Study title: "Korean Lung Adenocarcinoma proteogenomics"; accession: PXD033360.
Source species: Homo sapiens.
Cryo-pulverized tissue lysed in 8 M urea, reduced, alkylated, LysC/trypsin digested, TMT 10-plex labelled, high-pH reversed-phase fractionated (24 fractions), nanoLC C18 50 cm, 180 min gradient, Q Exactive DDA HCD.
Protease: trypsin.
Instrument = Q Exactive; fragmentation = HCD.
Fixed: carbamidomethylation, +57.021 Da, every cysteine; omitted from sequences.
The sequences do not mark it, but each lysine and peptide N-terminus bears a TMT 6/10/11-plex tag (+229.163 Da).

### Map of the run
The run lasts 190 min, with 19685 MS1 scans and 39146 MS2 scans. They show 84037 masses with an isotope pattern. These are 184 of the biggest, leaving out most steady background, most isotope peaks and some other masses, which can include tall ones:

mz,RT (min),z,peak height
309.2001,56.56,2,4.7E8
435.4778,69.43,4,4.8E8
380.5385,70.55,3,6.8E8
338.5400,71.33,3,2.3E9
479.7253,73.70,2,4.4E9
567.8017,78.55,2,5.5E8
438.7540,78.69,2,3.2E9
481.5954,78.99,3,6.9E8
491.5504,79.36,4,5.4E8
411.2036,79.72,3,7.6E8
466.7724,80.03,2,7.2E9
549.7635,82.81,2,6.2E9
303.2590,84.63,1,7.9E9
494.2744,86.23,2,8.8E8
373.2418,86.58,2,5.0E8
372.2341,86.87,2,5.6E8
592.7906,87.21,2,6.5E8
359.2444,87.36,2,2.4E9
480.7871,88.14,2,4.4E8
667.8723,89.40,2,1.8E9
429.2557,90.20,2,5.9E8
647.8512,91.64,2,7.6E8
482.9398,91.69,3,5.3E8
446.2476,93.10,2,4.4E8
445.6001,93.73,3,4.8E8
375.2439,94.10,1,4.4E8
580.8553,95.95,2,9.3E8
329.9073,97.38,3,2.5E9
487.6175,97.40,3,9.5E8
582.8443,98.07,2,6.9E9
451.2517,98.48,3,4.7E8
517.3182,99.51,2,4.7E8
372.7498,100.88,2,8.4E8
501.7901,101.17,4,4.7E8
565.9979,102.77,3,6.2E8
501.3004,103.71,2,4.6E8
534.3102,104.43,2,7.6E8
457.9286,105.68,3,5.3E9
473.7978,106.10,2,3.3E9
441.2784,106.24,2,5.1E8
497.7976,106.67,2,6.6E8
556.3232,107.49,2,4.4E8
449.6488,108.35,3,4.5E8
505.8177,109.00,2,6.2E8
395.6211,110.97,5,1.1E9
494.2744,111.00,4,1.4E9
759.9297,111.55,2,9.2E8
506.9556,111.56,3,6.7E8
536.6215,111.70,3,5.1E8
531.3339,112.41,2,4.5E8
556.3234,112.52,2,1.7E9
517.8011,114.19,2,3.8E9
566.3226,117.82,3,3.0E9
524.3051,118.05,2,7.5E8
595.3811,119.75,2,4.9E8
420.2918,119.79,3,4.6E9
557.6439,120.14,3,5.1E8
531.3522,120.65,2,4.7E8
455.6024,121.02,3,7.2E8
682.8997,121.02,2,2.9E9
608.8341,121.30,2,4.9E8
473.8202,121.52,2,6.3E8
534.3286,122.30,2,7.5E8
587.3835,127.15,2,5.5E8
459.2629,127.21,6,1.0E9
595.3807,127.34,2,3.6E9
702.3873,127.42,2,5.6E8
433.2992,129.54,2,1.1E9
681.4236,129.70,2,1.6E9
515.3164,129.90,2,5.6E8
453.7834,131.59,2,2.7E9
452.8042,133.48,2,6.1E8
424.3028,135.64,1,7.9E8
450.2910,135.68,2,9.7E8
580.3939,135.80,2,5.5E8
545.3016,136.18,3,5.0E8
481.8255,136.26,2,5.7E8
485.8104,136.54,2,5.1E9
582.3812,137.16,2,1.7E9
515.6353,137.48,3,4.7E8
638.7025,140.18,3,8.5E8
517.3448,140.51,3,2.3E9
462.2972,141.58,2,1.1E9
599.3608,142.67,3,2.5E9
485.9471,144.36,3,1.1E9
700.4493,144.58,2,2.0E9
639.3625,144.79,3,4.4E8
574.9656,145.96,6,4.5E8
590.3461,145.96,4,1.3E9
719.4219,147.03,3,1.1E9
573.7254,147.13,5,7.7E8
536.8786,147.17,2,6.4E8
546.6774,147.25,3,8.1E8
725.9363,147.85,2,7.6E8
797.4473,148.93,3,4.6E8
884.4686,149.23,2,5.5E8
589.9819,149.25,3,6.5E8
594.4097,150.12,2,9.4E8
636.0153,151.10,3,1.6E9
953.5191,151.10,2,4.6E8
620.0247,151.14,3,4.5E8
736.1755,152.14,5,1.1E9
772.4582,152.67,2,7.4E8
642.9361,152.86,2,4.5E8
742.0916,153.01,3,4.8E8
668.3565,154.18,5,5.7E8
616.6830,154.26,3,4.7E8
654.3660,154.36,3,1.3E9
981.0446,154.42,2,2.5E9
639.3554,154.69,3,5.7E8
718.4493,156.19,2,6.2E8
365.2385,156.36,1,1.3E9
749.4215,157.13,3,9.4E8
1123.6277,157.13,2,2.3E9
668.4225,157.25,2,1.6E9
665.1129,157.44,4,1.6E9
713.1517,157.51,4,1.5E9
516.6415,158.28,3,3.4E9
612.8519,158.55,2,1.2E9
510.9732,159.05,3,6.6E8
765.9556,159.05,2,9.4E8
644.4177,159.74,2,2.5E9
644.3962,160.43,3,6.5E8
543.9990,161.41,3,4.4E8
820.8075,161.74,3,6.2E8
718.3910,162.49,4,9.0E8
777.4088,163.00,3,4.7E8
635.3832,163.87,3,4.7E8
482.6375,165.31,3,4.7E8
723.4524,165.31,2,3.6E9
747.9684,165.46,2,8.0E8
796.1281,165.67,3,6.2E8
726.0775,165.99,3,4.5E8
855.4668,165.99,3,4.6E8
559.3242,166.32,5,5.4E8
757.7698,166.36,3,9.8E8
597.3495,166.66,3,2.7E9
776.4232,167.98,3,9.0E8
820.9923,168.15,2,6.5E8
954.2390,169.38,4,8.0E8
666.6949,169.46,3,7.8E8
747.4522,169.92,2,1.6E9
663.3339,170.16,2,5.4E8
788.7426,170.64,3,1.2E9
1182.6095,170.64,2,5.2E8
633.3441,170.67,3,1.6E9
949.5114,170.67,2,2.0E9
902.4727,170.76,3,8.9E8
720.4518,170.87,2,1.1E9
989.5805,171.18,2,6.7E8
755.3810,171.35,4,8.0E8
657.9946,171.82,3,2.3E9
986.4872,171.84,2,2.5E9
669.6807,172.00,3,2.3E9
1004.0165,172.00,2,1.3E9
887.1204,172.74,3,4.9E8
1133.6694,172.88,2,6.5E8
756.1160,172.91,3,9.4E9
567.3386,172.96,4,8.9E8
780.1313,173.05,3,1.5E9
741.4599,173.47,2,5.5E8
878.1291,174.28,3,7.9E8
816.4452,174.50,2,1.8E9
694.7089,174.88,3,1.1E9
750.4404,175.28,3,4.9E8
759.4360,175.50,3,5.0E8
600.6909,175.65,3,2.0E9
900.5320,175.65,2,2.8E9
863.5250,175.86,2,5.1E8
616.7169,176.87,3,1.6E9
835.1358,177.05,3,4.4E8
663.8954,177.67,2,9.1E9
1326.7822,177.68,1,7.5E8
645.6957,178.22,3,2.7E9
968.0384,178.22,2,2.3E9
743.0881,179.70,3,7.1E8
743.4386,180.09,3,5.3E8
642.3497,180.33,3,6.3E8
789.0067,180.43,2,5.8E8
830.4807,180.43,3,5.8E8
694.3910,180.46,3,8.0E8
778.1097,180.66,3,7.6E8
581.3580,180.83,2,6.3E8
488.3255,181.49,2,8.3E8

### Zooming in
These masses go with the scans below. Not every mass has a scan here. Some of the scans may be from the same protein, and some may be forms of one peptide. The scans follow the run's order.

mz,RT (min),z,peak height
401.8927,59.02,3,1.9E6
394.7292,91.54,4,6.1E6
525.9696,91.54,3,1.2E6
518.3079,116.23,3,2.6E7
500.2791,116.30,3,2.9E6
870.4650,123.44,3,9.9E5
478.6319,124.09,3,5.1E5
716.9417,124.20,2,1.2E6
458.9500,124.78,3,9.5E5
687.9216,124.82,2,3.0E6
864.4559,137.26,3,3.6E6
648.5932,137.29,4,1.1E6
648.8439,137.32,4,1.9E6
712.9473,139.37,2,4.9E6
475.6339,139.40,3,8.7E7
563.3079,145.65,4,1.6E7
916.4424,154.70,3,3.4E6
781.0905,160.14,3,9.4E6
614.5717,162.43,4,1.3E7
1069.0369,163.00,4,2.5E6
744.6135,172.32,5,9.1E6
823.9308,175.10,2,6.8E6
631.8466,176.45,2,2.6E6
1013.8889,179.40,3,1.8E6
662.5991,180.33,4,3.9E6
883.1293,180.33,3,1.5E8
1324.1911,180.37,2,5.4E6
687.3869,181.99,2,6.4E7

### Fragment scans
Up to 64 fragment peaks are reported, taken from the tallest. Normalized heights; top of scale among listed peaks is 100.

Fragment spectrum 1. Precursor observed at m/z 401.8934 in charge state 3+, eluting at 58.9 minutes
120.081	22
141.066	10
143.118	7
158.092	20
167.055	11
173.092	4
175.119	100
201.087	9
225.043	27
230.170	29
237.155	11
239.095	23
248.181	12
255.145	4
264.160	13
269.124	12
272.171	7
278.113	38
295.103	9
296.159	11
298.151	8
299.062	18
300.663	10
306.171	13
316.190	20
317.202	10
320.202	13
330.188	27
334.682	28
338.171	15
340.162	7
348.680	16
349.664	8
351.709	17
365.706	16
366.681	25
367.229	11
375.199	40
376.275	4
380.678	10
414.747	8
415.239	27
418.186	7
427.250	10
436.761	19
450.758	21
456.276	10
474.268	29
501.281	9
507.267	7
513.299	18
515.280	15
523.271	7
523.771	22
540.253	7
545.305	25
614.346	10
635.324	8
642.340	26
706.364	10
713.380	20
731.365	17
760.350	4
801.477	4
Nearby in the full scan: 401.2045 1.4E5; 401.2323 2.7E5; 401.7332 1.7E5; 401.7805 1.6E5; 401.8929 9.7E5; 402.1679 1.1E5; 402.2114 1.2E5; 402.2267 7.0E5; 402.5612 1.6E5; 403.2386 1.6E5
Peak identities: y1 (175.119), y3 (375.199), y4 (474.268), intact tag (230.170), b4++ (330.188), b6++ (415.239), b4-NH3 (642.340), y5 (545.305), b7++ (450.758), y1-NH3 (158.092), b5-NH3 (713.380), b3-NH3 (513.299), y7 (731.365), b5++ (365.706), b8++ (515.280), b2++ (237.155), b1 (317.202), b2-NH3 (456.276), EA internal (201.087), EA-CO internal (173.092)
Match: SRGEAVAER (prob. 0.99)

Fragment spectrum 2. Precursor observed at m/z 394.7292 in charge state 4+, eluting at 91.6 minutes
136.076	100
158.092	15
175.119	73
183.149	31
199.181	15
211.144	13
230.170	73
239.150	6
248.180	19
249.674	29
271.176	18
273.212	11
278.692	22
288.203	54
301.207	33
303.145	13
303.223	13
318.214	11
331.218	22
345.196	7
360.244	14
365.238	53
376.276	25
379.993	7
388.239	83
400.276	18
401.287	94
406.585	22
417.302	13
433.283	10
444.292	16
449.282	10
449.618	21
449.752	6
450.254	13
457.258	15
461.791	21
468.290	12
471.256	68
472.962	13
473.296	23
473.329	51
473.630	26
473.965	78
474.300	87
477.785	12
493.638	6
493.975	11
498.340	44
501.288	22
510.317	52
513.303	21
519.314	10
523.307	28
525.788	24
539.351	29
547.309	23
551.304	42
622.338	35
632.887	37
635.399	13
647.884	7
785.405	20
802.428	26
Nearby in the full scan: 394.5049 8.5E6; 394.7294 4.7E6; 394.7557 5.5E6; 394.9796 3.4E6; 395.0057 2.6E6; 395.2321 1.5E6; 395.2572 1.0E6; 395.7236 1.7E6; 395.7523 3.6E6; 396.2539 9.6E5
Peak identities: Y immonium (136.076), y3 (401.287), b2 (388.239), y1 (175.119), intact tag (230.170), b6++ (471.256), y2 (288.203), y4 (498.340), b3 (551.304), b4 (622.338), PL-CO internal (183.149), y4++ (249.674), a3 (523.307), b1 (331.218), y8++ (513.303), b5 (785.405), y2-NH3 (271.176), y1-NH3 (158.092), a2 (360.244), a1 (303.223), y5 (635.399), PL internal (211.144), y7++ (477.785)
Match: TGYAYRHPLIR (prob. 0.99)

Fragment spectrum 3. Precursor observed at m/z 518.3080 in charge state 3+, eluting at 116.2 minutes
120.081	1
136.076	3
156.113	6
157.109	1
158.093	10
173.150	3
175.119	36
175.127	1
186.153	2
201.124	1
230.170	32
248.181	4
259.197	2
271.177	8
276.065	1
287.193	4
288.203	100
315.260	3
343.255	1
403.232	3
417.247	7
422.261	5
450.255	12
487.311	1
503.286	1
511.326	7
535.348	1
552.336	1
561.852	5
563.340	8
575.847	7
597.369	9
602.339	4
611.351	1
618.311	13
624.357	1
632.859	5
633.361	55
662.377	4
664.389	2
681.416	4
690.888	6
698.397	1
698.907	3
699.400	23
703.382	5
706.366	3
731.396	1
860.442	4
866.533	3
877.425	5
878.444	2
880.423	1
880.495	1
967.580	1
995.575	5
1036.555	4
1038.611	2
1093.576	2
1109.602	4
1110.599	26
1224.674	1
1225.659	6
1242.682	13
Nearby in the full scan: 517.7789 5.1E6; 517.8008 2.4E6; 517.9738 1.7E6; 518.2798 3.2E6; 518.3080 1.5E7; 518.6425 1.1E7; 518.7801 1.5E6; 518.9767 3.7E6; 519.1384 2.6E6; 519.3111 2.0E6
Peak identities: y2 (288.203), b7++ (633.361), y1 (175.119), intact tag (230.170), b2 (450.255), y1-NH3 (158.093), y2-NH3 (271.177), b3 (563.340), b5++ (511.326), b6++ (575.847), TKED internal (703.382), a2 (422.261), KED internal (602.339), b1 (287.193), Y immonium (136.076), y3 (403.232), b4 (664.389), a1 (259.197), y7++ (552.336), b7-H2O++ (624.357), y1-H2O (157.109), a3 (535.348), KE internal (487.311)
Match: GYLTKEDLR (prob. 0.99)

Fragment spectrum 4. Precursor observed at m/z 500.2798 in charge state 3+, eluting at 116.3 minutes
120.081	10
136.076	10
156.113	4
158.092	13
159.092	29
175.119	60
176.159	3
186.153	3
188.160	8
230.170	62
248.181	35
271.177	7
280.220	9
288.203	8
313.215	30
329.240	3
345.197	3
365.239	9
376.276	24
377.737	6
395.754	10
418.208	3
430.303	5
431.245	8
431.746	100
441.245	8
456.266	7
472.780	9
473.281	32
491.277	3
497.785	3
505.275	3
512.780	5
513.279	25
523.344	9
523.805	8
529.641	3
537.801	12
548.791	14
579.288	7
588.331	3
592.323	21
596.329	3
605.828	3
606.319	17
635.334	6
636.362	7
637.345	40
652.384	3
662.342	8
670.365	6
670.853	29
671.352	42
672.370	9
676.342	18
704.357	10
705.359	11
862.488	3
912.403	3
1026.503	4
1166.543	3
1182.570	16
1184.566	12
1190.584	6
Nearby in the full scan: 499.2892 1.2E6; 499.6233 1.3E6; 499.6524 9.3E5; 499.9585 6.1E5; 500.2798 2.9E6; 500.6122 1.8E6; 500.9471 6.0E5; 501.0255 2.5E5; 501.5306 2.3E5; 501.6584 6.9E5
Peak identities: b3++ (431.746), intact tag (230.170), y1 (175.119), y4 (637.345), W immonium (159.092), b4++ (513.279), b5++ (606.319), y1-NH3 (158.092), Y immonium (136.076), y2 (288.203), y2-NH3 (271.177), b3 (862.488), y6 (912.403)
Match: KCDYWIR (prob. 0.98)

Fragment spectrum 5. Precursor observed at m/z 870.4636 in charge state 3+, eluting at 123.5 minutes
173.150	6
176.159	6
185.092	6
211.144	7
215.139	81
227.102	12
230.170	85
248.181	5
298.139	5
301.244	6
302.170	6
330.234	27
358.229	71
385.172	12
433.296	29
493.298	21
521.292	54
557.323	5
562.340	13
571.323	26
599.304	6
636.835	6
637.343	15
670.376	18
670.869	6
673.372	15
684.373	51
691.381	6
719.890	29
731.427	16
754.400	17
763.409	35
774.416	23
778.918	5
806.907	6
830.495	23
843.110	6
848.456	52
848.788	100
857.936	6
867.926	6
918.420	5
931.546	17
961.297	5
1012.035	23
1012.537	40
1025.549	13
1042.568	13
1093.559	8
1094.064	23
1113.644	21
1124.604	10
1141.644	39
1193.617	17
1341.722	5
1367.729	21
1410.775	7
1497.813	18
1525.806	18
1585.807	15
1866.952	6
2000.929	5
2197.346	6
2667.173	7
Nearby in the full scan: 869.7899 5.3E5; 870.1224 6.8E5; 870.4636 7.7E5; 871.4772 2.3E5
Peak identities: precursor-CH4SO+++ iso1 (848.788), intact tag (230.170), b1 (358.229), b2 (521.292), precursor-CH4SO+++ (848.456), y2 (433.296), a1 (330.234), y5-CH4SO (774.416), b5 (830.495), a2 (493.298), b6 (931.546), b4 (731.427), y4-H2O (673.372), y3 (562.340), y4 (691.381), b11++ (778.918)
Match: QYPLVTPNEERNVM[+15.9949]EEGK via the M+2 peak (prob. 0.85)

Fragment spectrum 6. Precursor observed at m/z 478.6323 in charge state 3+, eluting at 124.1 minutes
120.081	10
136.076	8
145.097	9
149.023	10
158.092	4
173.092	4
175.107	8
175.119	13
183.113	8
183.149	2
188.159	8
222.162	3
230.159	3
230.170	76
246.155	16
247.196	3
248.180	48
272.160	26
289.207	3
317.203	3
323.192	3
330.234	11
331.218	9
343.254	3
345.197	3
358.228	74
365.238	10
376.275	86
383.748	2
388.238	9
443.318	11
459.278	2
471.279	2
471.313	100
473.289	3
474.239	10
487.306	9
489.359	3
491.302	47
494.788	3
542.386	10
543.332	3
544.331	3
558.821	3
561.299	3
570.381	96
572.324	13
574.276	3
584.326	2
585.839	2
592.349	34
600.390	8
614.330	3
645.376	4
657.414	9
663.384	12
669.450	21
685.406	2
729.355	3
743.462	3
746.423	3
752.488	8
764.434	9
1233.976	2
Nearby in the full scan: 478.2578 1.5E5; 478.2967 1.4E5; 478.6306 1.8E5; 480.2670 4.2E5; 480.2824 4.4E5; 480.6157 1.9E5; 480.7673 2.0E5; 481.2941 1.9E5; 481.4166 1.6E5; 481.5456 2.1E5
Peak identities: b2 (471.313), b3 (570.381), y1 (376.275), intact tag (230.170), b1 (358.228), y2 (491.302), y3 (592.349), VTA internal (272.160), b4 (669.450), y2++ (246.155), y4 (663.384), a2 (443.318), a1 (330.234), a3 (542.386), y5 (764.434), TA-CO internal (145.097), b5-H2O (752.488), TA internal (173.092), y4-H2O (645.376), y4-H2O++ (323.192), y5-H2O (746.423), y2-H2O (473.289)
Match: QLVVTATDK via the M+1 peak (prob. 0.99)

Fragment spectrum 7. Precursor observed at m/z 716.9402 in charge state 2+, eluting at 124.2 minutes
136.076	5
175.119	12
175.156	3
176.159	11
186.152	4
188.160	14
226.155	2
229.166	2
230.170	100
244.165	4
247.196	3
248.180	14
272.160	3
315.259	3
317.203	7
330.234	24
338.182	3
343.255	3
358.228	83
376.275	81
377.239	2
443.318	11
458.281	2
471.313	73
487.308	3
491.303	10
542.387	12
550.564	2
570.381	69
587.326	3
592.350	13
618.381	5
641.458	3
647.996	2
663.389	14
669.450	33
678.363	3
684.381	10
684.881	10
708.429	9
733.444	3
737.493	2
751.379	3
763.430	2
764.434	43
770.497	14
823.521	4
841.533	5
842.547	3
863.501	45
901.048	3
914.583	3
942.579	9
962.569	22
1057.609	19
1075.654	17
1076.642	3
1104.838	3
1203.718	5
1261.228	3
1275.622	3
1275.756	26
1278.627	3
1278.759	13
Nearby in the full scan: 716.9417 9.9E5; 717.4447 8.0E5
Peak identities: intact tag (230.170), b1 (358.228), y1 (376.275), b2 (471.313), b3 (570.381), y6 (863.501), y5 (764.434), b4 (669.450), a1 (330.234), y7 (962.569), b8 (1057.609), y8 (1075.654), b5 (770.497), y4 (663.389), y3 (592.350), a3 (542.387), a2 (443.318), y2 (491.303), b7 (942.579), precursor-NH3++ (708.429), b6 (841.533), b6-H2O (823.521), VTA internal (272.160), a7 (914.583), a4 (641.458)
Match: QLVVTATDK (prob. 0.99)

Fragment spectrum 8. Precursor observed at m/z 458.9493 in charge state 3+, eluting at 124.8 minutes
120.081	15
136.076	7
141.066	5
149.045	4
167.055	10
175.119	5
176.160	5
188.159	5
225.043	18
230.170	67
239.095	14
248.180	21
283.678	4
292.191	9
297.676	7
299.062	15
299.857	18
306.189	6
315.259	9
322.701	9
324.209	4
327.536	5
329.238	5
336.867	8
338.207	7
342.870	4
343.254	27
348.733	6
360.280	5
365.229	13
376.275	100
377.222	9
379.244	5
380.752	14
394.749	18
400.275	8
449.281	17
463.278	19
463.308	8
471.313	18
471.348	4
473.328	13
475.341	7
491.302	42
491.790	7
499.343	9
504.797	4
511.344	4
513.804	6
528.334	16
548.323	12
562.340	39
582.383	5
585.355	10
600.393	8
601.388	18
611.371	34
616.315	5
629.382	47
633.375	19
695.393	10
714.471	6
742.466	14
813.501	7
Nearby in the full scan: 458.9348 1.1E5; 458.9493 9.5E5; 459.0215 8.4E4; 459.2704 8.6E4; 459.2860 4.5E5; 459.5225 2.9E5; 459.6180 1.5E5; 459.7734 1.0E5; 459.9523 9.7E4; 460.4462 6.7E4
Peak identities: y1 (376.275), intact tag (230.170), b4 (629.382), y2 (491.302), y3 (562.340), b4-H2O (611.371), b1 (343.254), y4 (633.375), b2 (471.313), a4 (601.388), b3 (528.334), b5 (742.466), a1 (315.259), b6 (813.501), a5 (714.471)
Match: LQGTLAADK (prob. 0.99)

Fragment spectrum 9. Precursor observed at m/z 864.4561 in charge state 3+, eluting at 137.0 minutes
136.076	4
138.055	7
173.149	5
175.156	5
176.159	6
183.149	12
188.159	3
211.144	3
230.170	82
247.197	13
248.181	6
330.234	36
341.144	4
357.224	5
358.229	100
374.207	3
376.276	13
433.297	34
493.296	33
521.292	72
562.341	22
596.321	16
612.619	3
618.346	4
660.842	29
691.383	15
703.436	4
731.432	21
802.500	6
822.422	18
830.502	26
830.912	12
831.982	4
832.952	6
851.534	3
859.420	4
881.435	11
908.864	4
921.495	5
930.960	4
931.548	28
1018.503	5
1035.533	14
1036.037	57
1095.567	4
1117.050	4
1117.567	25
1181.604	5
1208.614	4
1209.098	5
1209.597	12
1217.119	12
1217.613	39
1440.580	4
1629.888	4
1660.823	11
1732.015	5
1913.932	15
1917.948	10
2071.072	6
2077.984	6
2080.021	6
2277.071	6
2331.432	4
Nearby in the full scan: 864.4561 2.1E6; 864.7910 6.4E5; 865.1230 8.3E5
Peak identities: b1 (358.229), intact tag (230.170), b2 (521.292), y16++ (1036.037), a1 (330.234), y2 (433.297), a2 (493.296), y9++ (660.842), b6 (931.548), b5 (830.502), y17++ (1117.567), y3 (562.341), b4 (731.432), y5 (822.422), y8++ (596.321), y4 (691.383), y7 (1035.533), y1 (376.276), PL-CO internal (183.149), y12++ (830.912), y12 (1660.823), y13++ (881.435), a5 (802.500), y16 (2071.072), y7-NH3 (1018.503), y6 (921.495), b3 (618.346), PNE internal (341.144), Y immonium (136.076), a4 (703.436), YPL internal (374.207), PL internal (211.144)
Match: QYPLVTPNEERNVMEEGK (prob. 0.99)

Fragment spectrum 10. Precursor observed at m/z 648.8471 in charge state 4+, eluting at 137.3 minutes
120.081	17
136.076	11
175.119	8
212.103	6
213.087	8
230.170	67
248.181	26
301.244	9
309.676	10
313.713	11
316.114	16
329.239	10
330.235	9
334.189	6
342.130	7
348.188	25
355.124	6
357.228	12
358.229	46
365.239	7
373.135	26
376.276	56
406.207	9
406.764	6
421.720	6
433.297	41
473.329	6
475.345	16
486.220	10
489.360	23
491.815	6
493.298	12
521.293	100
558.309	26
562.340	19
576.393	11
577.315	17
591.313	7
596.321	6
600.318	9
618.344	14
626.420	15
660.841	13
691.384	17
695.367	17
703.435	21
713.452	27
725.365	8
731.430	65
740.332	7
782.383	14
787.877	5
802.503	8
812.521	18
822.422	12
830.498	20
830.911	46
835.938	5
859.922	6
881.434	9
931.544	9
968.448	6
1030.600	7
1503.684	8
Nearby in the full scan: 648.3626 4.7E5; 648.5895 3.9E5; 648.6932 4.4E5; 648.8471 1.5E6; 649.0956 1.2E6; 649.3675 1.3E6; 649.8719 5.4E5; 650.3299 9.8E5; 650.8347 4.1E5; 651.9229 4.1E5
Peak identities: b2 (521.293), intact tag (230.170), b4 (731.430), y1 (376.276), b1 (358.229), y12++ (830.911), y2 (433.297), NEE internal (373.135), a4 (703.435), b5 (830.498), y3 (562.340), y4 (691.384), EEG internal (316.114), y11++ (782.383), b3 (618.344), y9++ (660.841), a2 (493.298), y5 (822.422), Y immonium (136.076), y13++ (881.434), a1 (330.235), b6 (931.544), a5 (802.503), y10++ (725.365), PNEERN internal (740.332), y8++ (596.321), PN internal (212.103), NEE-H2O internal (355.124), b12++ (835.938)
Match: QYPLVTPNEERNVMEEGK via the M+1 peak (prob. 0.99)

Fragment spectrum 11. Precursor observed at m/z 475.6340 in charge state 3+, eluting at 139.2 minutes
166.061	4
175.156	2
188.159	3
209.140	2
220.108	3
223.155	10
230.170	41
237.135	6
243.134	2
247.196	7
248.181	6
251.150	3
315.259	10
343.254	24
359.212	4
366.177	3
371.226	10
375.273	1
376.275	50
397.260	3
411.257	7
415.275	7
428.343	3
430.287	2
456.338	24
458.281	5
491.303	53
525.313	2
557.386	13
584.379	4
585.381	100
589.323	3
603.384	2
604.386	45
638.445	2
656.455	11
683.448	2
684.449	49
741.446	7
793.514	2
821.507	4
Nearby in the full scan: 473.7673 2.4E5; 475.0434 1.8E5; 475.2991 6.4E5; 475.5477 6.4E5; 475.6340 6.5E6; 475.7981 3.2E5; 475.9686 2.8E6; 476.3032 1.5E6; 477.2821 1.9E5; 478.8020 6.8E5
Peak identities: b3 (585.381), y2 (491.303), y1 (376.275), b4 (684.449), y3 (604.386), intact tag (230.170), b2 (456.338), b1 (343.254), a3 (557.386), a4 (656.455), y4++ (371.226), HI-CO internal (223.155), a1 (315.259), b5++ (411.257), y4 (741.446), VH internal (237.135), b5 (821.507), a2 (428.343), HI internal (251.150), EVH internal (366.177), a5 (793.514), VH-CO internal (209.140), LE internal (243.134), b7++ (525.313)
Match: ILEVHIDK (prob. 0.99)

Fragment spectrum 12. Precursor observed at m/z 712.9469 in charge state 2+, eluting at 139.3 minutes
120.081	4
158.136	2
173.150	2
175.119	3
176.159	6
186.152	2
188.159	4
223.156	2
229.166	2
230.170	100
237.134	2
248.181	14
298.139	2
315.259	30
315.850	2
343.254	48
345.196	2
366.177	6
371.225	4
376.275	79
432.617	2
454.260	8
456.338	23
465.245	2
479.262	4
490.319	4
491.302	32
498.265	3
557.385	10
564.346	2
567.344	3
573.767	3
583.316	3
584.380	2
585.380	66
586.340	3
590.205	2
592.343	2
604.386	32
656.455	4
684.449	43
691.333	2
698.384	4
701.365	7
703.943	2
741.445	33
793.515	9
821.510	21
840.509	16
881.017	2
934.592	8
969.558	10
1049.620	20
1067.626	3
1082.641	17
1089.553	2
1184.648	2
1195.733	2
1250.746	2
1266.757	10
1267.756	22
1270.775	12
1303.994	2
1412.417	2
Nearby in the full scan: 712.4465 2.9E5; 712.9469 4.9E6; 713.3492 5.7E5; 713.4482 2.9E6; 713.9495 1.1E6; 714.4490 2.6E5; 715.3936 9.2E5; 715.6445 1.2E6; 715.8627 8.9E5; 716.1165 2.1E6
Same neutral mass as scan 11, at another charge and at about the same time. Shared peaks include that scan's b3, b4, b5, y1, y2, y3, y4 and y4++.
Peak identities: intact tag (230.170), y1 (376.275), b3 (585.380), b1 (343.254), b4 (684.449), y4 (741.445), y2 (491.302), y3 (604.386), a1 (315.259), b2 (456.338), b5 (821.510), b7 (1049.620), y7 (1082.641), y5 (840.509), y6 (969.558), a3 (557.385), a5 (793.515), b6 (934.592), EVH internal (366.177), a4 (656.455), y4++ (371.225), LEVH internal (479.262), VH internal (237.134), precursor-H2O++ (703.943), VHID internal (465.245)
Match: ILEVHIDK (prob. 0.99)

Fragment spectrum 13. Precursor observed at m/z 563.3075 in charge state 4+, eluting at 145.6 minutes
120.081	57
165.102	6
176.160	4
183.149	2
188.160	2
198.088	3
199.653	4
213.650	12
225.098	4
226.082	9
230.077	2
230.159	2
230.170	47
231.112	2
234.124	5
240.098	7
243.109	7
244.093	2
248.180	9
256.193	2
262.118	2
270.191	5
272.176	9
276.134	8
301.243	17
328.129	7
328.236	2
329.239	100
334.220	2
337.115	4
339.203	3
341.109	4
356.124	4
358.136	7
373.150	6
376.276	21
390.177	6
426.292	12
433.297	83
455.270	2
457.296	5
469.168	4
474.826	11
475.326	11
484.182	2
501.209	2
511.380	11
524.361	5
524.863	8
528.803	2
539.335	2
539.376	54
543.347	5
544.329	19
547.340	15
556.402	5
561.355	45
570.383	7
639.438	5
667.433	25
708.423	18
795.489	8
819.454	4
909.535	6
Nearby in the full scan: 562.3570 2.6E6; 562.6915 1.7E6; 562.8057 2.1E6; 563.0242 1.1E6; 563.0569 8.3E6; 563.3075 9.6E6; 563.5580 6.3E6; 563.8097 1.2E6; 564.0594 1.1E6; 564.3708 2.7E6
Peak identities: b1 (329.239), y2 (433.297), F immonium (120.081), b3 (539.376), intact tag (230.170), y3 (561.355), b4 (667.433), y1 (376.276), y3-NH3 (544.329), y4 (708.423), a1 (301.243), b2 (426.292), a3 (511.380), FQ internal (276.134), b5 (795.489), QDN internal (358.136), QN internal (243.109), b6 (909.535), QNF internal (390.177), a4 (639.438), y3-H2O (543.347), NF-CO internal (234.124), y5-NH3 (819.454), PLQ internal (339.203), DN internal (230.077), QD internal (244.093), NF internal (262.118)
Match: VPLQQNFQDNQFQGK via the M+1 peak (prob. 0.98)

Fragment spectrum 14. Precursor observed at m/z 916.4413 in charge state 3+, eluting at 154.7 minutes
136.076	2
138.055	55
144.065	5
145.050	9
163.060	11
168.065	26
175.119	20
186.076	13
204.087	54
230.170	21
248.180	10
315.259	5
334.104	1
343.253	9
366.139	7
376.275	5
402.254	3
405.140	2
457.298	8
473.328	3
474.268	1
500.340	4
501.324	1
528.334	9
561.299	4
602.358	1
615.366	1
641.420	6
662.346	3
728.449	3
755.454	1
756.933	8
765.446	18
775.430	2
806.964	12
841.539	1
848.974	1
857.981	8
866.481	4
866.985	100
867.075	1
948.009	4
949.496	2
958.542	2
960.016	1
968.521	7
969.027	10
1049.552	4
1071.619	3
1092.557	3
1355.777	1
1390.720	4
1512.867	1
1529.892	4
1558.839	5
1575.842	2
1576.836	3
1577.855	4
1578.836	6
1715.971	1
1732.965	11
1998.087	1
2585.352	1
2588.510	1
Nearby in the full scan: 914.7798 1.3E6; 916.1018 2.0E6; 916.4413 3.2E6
Peak identities: Y1++ (866.985), HexNAc fragment oxonium (138.055), HexNAc oxonium (204.087), HexNAc-2H2O oxonium (168.065), intact tag (230.170), y1 (175.119), Y0++ (765.446), HexNAc-H2O oxonium (186.076), Y1 (1732.965), Y2++ iso1 (969.027), b3 (528.334), b1 (343.253), b2 (457.298), Y2++ (968.521), HexHexNAc oxonium (366.139), b4 (641.420), HexNAc fragment oxonium (144.065), a1 (315.259), Y3++ (1049.552), Y0 (1529.892), y5 (561.299), a3 (500.340), y6 (662.346), y7 (775.430), y4 (474.268), b11 (1355.777), b5 (755.454)
Match: LNAIN[+1216.4229]ITSALDR via the M+1 peak (prob. 0.90)

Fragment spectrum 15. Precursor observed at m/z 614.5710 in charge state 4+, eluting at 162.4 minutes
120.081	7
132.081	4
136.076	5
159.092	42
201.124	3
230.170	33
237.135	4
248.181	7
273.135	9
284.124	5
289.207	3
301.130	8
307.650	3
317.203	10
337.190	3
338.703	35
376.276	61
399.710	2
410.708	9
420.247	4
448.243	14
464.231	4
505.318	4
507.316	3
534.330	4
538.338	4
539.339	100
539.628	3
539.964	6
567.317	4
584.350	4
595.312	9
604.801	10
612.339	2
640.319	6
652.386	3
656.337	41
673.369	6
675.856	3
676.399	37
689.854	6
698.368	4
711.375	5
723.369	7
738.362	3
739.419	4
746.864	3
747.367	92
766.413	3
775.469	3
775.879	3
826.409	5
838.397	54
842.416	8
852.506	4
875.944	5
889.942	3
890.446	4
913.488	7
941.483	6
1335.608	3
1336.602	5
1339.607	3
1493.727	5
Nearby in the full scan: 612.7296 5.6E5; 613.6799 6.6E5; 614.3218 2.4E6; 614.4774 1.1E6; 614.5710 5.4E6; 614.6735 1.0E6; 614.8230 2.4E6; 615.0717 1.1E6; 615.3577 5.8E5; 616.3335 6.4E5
Peak identities: y2 (539.339), b11++ (747.367), y1 (376.276), b5 (838.397), W immonium (159.092), y3 (676.399), y3++ (338.703), intact tag (230.170), b2 (448.243), b8++ (604.801), b1 (317.203), b3 (595.312), HY-CO internal (273.135), HY internal (301.130), b4 (723.369), F immonium (120.081), b9++ (640.319), y11+++ iso1 (539.964), b10++ (689.854), Y immonium (136.076), b11 (1493.727), a3 (567.317), b13++ iso1 (890.446), VH internal (237.135), a2 (420.247), y4 (775.469), y11+++ (539.628), b13++ (889.942), b11-H2O++ (738.362), a1 (289.207)
Match: SMFQDVRDAVDWVHYK via the M+1 peak (prob. 0.99)

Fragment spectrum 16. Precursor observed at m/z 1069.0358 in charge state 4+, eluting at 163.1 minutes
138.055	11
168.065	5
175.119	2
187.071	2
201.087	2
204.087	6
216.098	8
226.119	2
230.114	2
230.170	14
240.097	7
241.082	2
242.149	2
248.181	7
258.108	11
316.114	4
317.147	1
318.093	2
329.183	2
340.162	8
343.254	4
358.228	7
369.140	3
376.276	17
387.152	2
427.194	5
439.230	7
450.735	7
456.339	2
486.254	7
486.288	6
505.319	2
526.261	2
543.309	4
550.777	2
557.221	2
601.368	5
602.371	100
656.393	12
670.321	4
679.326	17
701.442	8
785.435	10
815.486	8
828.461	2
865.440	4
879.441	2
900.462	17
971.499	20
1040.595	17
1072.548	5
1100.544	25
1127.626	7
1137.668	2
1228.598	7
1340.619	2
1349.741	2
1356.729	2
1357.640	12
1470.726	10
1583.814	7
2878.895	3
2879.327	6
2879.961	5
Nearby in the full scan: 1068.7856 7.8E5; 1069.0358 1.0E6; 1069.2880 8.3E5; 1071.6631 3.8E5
Peak identities: y3 (602.371), b8 (1100.544), b7 (971.499), b6 (900.462), y1 (376.276), y7 (1040.595), intact tag (230.170), b10 (1357.640), b4 (656.393), EQ internal (258.108), b5 (785.435), b11 (1470.726), PQN internal (340.162), y4 (701.442), SQ internal (216.098), y5 (815.486), PQNV internal (439.230), EQ-H2O internal (240.097), y8 (1127.626), b9 (1228.598), b12 (1583.814), b1 (358.228), b2 (486.288), a8 (1072.548), SPQN internal (427.194), EDA internal (316.114), b3 (543.309), EQE-H2O internal (369.140), PQ internal (226.119), y2 (505.319), SQI internal (329.183), EQE internal (387.152), DA internal (187.071), SDD internal (318.093), AE internal (201.087), b10-NH3 (1340.619), QT internal (230.114), QI internal (242.149), y10 (1356.729), SQT internal (317.147)
Match: QQGLEDAEQELLSDDASSVSQIQSQTQSPQNVPEK via the M+1 peak (prob. 0.98)

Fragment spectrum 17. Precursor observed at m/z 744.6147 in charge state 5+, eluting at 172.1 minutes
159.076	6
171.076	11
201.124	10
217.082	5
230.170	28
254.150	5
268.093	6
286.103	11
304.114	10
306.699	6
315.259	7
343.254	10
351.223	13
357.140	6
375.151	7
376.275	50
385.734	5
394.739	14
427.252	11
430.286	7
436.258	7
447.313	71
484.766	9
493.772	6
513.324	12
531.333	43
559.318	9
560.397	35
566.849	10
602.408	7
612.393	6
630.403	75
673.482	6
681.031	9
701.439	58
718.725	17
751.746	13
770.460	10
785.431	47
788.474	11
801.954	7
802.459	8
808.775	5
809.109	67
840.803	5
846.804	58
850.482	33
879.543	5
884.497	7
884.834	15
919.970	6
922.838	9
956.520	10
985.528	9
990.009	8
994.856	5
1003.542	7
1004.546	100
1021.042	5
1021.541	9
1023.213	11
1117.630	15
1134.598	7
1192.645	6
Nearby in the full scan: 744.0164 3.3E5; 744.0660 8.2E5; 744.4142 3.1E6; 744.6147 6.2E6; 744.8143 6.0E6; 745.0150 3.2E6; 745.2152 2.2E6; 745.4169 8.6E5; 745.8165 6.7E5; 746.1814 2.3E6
Peak identities: b8 (1004.546), b4 (630.403), y2 (447.313), b5 (701.439), y1 (376.275), b3 (531.333), y3 (560.397), y13++ (850.482), intact tag (230.170), b9 (1117.630), b3-H2O (513.324), b6 (788.474), STD-H2O internal (286.103), y8++ (566.849), b6-H2O (770.460), TV internal (201.124), STD internal (304.114), b1 (343.254), y12++ iso1 (802.459), b2 (430.286), ASTD internal (375.151), a4 (602.408), a1 (315.259), y12++ (801.954), AS internal (159.076), b4-H2O (612.393), y4 (673.482), TD internal (217.082)
Match: LSTVASTDILATVLEEM[+15.9949]PPFPERESSILAK (prob. 0.90)

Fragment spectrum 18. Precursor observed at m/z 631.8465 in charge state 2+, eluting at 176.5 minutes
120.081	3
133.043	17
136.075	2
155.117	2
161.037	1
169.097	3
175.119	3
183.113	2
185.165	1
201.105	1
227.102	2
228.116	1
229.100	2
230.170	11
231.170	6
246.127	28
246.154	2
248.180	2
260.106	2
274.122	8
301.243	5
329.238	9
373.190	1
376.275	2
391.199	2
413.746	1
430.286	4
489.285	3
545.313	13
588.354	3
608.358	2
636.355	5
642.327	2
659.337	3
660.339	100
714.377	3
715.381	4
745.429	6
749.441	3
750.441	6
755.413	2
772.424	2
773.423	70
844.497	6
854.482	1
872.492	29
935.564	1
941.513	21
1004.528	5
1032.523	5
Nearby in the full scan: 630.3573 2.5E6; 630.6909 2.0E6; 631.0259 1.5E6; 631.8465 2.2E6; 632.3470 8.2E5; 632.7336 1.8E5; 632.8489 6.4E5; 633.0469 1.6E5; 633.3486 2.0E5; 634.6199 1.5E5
Peak identities: b4 (660.339), b5 (773.423), b6 (872.492), CL-CO internal (246.127), C(cam) immonium (133.043), b3 (545.313), intact tag (230.170), b1 (329.238), CL internal (274.122), a6 (844.497), y2 (231.170), a5 (745.429), a7 (1004.528), b7 (1032.523), a1 (301.243), b2 (430.286), b5-H2O (755.413), VC internal (260.106), b4-H2O (642.327), y3 (391.199), b6-H2O (854.482), y3-H2O (373.190)
Match: VTDDLVCLV (prob. 0.99)

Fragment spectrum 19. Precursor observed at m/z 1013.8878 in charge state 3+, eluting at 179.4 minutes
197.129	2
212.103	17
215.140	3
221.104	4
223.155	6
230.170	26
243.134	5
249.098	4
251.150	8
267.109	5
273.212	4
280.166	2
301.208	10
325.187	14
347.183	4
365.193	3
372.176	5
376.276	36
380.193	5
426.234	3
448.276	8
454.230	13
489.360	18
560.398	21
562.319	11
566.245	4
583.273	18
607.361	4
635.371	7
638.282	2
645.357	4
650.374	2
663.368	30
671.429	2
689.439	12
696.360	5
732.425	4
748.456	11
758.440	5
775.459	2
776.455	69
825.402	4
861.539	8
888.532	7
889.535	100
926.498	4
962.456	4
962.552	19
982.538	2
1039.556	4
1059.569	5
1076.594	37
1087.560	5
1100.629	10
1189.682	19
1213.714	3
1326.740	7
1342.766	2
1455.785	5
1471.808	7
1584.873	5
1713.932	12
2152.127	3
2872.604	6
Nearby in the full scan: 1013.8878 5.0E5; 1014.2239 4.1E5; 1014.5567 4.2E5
Peak identities: b6 (889.535), b5 (776.455), y7 (1076.594), y1 (376.276), b4 (663.368), intact tag (230.170), y3 (560.398), y6 (962.552), y8 (1189.682), y2 (489.360), PNLEE internal (583.273), PN internal (212.103), LPN internal (325.187), PNLE internal (454.230), y4 (689.439), b13 (1713.932), a5 (748.456), b3 (562.319), b8 (1100.629), b1 (301.208), b2 (448.276), HL internal (251.150), a6 (861.539), y9 (1326.740), a4 (635.371), b11 (1471.808), HL-CO internal (223.155), PNLEEI internal (696.360), b5-H2O (758.440), b12 (1584.873), IEH internal (380.193), EH internal (267.109), y10 (1455.785), LEE internal (372.176), LE internal (243.134), y7-NH3 (1059.569), b16++ (1039.556), b4-H2O (645.357), EH-H2O internal (249.098), a1 (273.212), HLN internal (365.193), TL internal (215.140), b9 (1213.714), TL-H2O internal (197.129), b10 (1342.766), b15++ (982.538), y4-H2O (671.429)
Match: AFNTLLPNLEEIEHLNWSEALK (prob. 0.99)

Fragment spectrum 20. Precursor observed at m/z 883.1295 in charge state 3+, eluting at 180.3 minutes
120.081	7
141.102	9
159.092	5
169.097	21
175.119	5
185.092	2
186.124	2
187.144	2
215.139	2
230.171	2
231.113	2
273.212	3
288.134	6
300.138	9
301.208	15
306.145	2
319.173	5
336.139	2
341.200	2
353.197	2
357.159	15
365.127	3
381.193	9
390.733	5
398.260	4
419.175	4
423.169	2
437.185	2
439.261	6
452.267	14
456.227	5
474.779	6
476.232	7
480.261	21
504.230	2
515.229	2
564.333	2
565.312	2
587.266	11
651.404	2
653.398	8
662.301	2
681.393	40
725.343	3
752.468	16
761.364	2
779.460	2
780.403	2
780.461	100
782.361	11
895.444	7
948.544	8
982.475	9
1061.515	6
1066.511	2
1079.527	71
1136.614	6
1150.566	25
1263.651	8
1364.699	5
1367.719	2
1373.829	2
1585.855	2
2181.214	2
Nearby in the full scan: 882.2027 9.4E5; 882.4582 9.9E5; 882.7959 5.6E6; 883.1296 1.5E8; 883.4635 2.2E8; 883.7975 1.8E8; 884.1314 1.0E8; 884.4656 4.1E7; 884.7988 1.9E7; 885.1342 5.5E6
Peak identities: b5 (780.461), y10 (1079.527), b4 (681.393), y11 (1150.566), PA internal (169.097), PPWV internal (480.261), a5 (752.468), b1 (301.208), PAMG internal (357.159), y7 (782.361), PA-CO internal (141.102), PAM internal (300.138), y9 (982.475), PPW internal (381.193), y12 (1263.651), a4 (653.398), b7 (948.544), y8 (895.444), F immonium (120.081), b9 (1136.614), GFT-H2O internal (288.134), y10-H2O (1061.515), y3 (319.173), y13 (1364.699), y1 (175.119), W immonium (159.092), b2 (398.260), a1 (273.212), y6 (725.343), GCF internal (365.127), TL internal (215.139), GFT internal (306.145), PS internal (185.092), intact tag (230.171), PSLGCF internal (662.301), PSLGC internal (515.229), MGFT internal (437.185), PAMGF internal (504.230), y5 (565.312), MGF internal (336.139), TL-CO internal (187.144)
Match: APPWVPAMGFTLAPSLGCFVGSR (prob. 0.99)

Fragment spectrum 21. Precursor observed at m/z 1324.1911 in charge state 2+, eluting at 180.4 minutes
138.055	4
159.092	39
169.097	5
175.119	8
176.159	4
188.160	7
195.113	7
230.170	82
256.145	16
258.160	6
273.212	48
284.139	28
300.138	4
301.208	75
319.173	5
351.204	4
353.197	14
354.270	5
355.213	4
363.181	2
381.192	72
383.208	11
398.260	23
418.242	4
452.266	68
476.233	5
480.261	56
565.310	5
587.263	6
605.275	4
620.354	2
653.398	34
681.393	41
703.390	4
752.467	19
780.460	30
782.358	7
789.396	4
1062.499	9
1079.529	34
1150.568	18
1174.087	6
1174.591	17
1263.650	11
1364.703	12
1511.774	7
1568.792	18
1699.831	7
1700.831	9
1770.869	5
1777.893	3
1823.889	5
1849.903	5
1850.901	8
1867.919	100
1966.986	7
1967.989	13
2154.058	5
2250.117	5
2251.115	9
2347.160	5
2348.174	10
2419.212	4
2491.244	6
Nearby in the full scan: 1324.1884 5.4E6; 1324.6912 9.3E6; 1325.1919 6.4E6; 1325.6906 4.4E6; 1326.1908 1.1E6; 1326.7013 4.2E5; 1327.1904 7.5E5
The same neutral mass as scan 20, in a different charge state and at about the same time. Recurring here: scan 20's y1, y3, y5, y7, y10, y11, y12 and y13.
Peak identities: y18 (1867.919), intact tag (230.170), b1 (301.208), PPW internal (381.192), PPWV internal (480.261), a1 (273.212), b4 (681.393), W immonium (159.092), a4 (653.398), y10 (1079.529), b5 (780.460), PW internal (284.139), b2 (398.260), a5 (752.467), y15 (1568.792), y11 (1150.568), PW-CO internal (256.145), y19 iso1 (1967.989), y13 (1364.703), PWV internal (383.208), y12 (1263.650), y22 iso1 (2348.174), y21 iso1 (2251.115), y10-NH3 (1062.499), y16 iso1 (1700.831), y1 (175.119), y18-NH3 (1850.901), y7 (782.358), y19 (1966.986), PP internal (195.113), y16 (1699.831), y14 (1511.774), y22++ (1174.087), PA internal (169.097), y22 (2347.160), y21 (2250.117), y18-H2O (1849.903), y3 (319.173), y17 (1770.869), y5 (565.310), PAMGFT internal (605.275), y4 (418.242), PAM internal (300.138)
Match: APPWVPAMGFTLAPSLGCFVGSR (prob. 0.99)

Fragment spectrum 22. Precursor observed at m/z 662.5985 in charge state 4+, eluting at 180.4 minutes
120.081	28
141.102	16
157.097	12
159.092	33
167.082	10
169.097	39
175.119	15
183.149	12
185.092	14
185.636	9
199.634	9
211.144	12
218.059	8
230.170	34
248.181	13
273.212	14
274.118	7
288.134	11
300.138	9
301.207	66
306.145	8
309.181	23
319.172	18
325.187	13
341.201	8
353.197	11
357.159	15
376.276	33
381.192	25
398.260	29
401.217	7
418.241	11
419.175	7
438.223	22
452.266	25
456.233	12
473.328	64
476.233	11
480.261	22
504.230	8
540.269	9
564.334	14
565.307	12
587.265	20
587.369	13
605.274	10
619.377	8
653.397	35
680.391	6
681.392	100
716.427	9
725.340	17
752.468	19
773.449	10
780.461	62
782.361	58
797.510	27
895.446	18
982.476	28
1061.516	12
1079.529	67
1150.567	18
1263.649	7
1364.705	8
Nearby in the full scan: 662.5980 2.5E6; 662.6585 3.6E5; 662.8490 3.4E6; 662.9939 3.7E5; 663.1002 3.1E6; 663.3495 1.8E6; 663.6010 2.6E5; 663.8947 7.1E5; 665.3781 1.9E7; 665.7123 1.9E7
The same neutral mass as scan 20, in a different charge state and at about the same time. The peaks in common include scan 20's y6, y7, y8, y9, y10, y11, y12 and y13.
Peak identities: b4 (681.392), y10 (1079.529), b1 (301.207), b5 (780.461), y7 (782.361), PA internal (169.097), a4 (653.397), intact tag (230.170), W immonium (159.092), b2 (398.260), F immonium (120.081), y9 (982.476), PPW internal (381.192), PPWV internal (480.261), a5 (752.468), y3 (319.172), y11 (1150.567), y8 (895.446), y6 (725.340), PA-CO internal (141.102), y1 (175.119), PAMG internal (357.159), a1 (273.212), PS internal (185.092), y10-H2O (1061.516), y5 (565.307), VG internal (157.097), GFT-H2O internal (288.134), y4 (418.241), PS-H2O internal (167.082), PAMGFT internal (605.274), y10++ (540.269), PAM internal (300.138), y13 (1364.705), GFT internal (306.145), GC internal (218.059), PAMGF internal (504.230), y12 (1263.649), y4-NH3 (401.217)
Match: APPWVPAMGFTLAPSLGCFVGSR (prob. 0.99)

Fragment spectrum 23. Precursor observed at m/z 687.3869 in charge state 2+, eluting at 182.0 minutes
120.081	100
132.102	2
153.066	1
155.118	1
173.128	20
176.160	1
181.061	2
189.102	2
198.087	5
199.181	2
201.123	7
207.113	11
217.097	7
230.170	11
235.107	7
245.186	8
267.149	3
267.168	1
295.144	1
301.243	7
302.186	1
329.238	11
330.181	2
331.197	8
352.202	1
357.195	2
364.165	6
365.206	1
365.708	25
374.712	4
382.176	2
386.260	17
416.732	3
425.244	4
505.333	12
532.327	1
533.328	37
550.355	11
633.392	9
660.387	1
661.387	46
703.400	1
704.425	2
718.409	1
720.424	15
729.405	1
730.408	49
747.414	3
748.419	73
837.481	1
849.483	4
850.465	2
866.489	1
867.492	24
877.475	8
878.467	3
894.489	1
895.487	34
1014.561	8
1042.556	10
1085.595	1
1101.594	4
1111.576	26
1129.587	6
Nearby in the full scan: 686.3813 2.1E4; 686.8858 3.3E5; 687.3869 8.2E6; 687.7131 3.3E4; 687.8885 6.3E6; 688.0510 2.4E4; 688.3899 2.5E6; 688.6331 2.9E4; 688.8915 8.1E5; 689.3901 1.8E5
Peak identities: F immonium (120.081), b5 (748.419), b5-H2O (730.408), b4 (661.387), b3 (533.328), b6 (895.487), b8-H2O (1111.576), a6 (867.492), SL-CO internal (173.128), b2 (386.260), a5 (720.424), a3 (505.333), intact tag (230.170), SF-CO internal (207.113), b1 (329.238), b7 (1042.556), a4 (633.392), y2 (245.186), b6-H2O (877.475), a7 (1014.561), SF internal (235.107), SL internal (201.123), a1 (301.243), SF-H2O internal (217.097), SFF-H2O internal (364.165), b8 (1129.587), a8 (1101.594), FF-CO internal (267.149), b6-NH3 (878.467), y1 (132.102), SFF internal (382.176), FF internal (295.144)
Match: VGFQSFFSLI (prob. 0.99)

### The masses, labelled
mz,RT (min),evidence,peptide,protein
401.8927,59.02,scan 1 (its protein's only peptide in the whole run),SRGEAVAER,PIK3C2B (rests on one peptide)
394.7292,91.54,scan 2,TGYAYRHPLIR,ADD3
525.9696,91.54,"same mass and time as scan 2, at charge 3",TGYAYRHPLIR,ADD3
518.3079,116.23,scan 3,GYLTKEDLR,S100A10
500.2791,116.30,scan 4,KCDYWIR,LCN2
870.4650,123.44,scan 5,QYPLVTPNEERNVM[+15.9949]EEGK via the M+2 peak,COPB2
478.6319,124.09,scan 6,QLVVTATDK via the M+1 peak,ARHGAP5
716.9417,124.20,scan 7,QLVVTATDK,ARHGAP5
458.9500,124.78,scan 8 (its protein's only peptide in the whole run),LQGTLAADK,THG1L (rests on one peptide)
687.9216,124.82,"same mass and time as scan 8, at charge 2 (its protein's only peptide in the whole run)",LQGTLAADK,THG1L (rests on one peptide)
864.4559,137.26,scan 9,QYPLVTPNEERNVMEEGK,COPB2
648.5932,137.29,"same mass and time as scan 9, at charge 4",QYPLVTPNEERNVMEEGK,COPB2
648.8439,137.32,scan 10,QYPLVTPNEERNVMEEGK via the M+1 peak,COPB2
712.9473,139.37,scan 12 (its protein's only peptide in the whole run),ILEVHIDK,DNAJA1 (rests on one peptide)
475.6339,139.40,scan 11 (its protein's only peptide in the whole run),ILEVHIDK,DNAJA1 (rests on one peptide)
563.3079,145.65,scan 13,VPLQQNFQDNQFQGK via the M+1 peak,LCN2
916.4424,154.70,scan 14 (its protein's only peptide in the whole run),LNAIN[+1216.4229]ITSALDR via the M+1 peak,SGCE (rests on one peptide)
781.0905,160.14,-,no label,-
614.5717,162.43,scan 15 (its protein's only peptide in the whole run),SMFQDVRDAVDWVHYK via the M+1 peak,NT5C2 (rests on one peptide)
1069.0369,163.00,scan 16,QQGLEDAEQELLSDDASSVSQIQSQTQSPQNVPEK via the M+1 peak,ADD3
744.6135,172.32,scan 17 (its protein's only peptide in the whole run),LSTVASTDILATVLEEM[+15.9949]PPFPERESSILAK,AP2A2 (rests on one peptide)
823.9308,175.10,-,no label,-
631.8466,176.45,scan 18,VTDDLVCLV,SRP9
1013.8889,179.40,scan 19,AFNTLLPNLEEIEHLNWSEALK,ARHGAP5
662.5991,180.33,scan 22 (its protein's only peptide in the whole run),APPWVPAMGFTLAPSLGCFVGSR,TSPO (rests on one peptide)
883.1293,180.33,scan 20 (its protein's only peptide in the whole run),APPWVPAMGFTLAPSLGCFVGSR,TSPO (rests on one peptide)
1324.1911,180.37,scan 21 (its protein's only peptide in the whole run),APPWVPAMGFTLAPSLGCFVGSR,TSPO (rests on one peptide)
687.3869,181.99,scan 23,VGFQSFFSLI,S100A10

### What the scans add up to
- Scans 2 and 16: 2 peptides of Gamma-adducin (ADD3, Q9UEY8). These scans cover residues 385-395 and 573-607 of its 706 residues.
- Scans 3 and 23: 2 peptides of Protein S100-A10 (S100A10, P60903). These scans cover residues 24-32 and 67-76 of its 97 residues.
- Scans 4 and 13: 2 peptides of Neutrophil gelatinase-associated lipocalin (LCN2, P80188). These scans cover residues 36-50 and 95-101 of its 198 residues.
- Scans 6, 7 and 19: 2 peptides of Rho GTPase-activating protein 5 (ARHGAP5, Q13017). These scans cover residues 267-275 and 345-366 of its 1502 residues.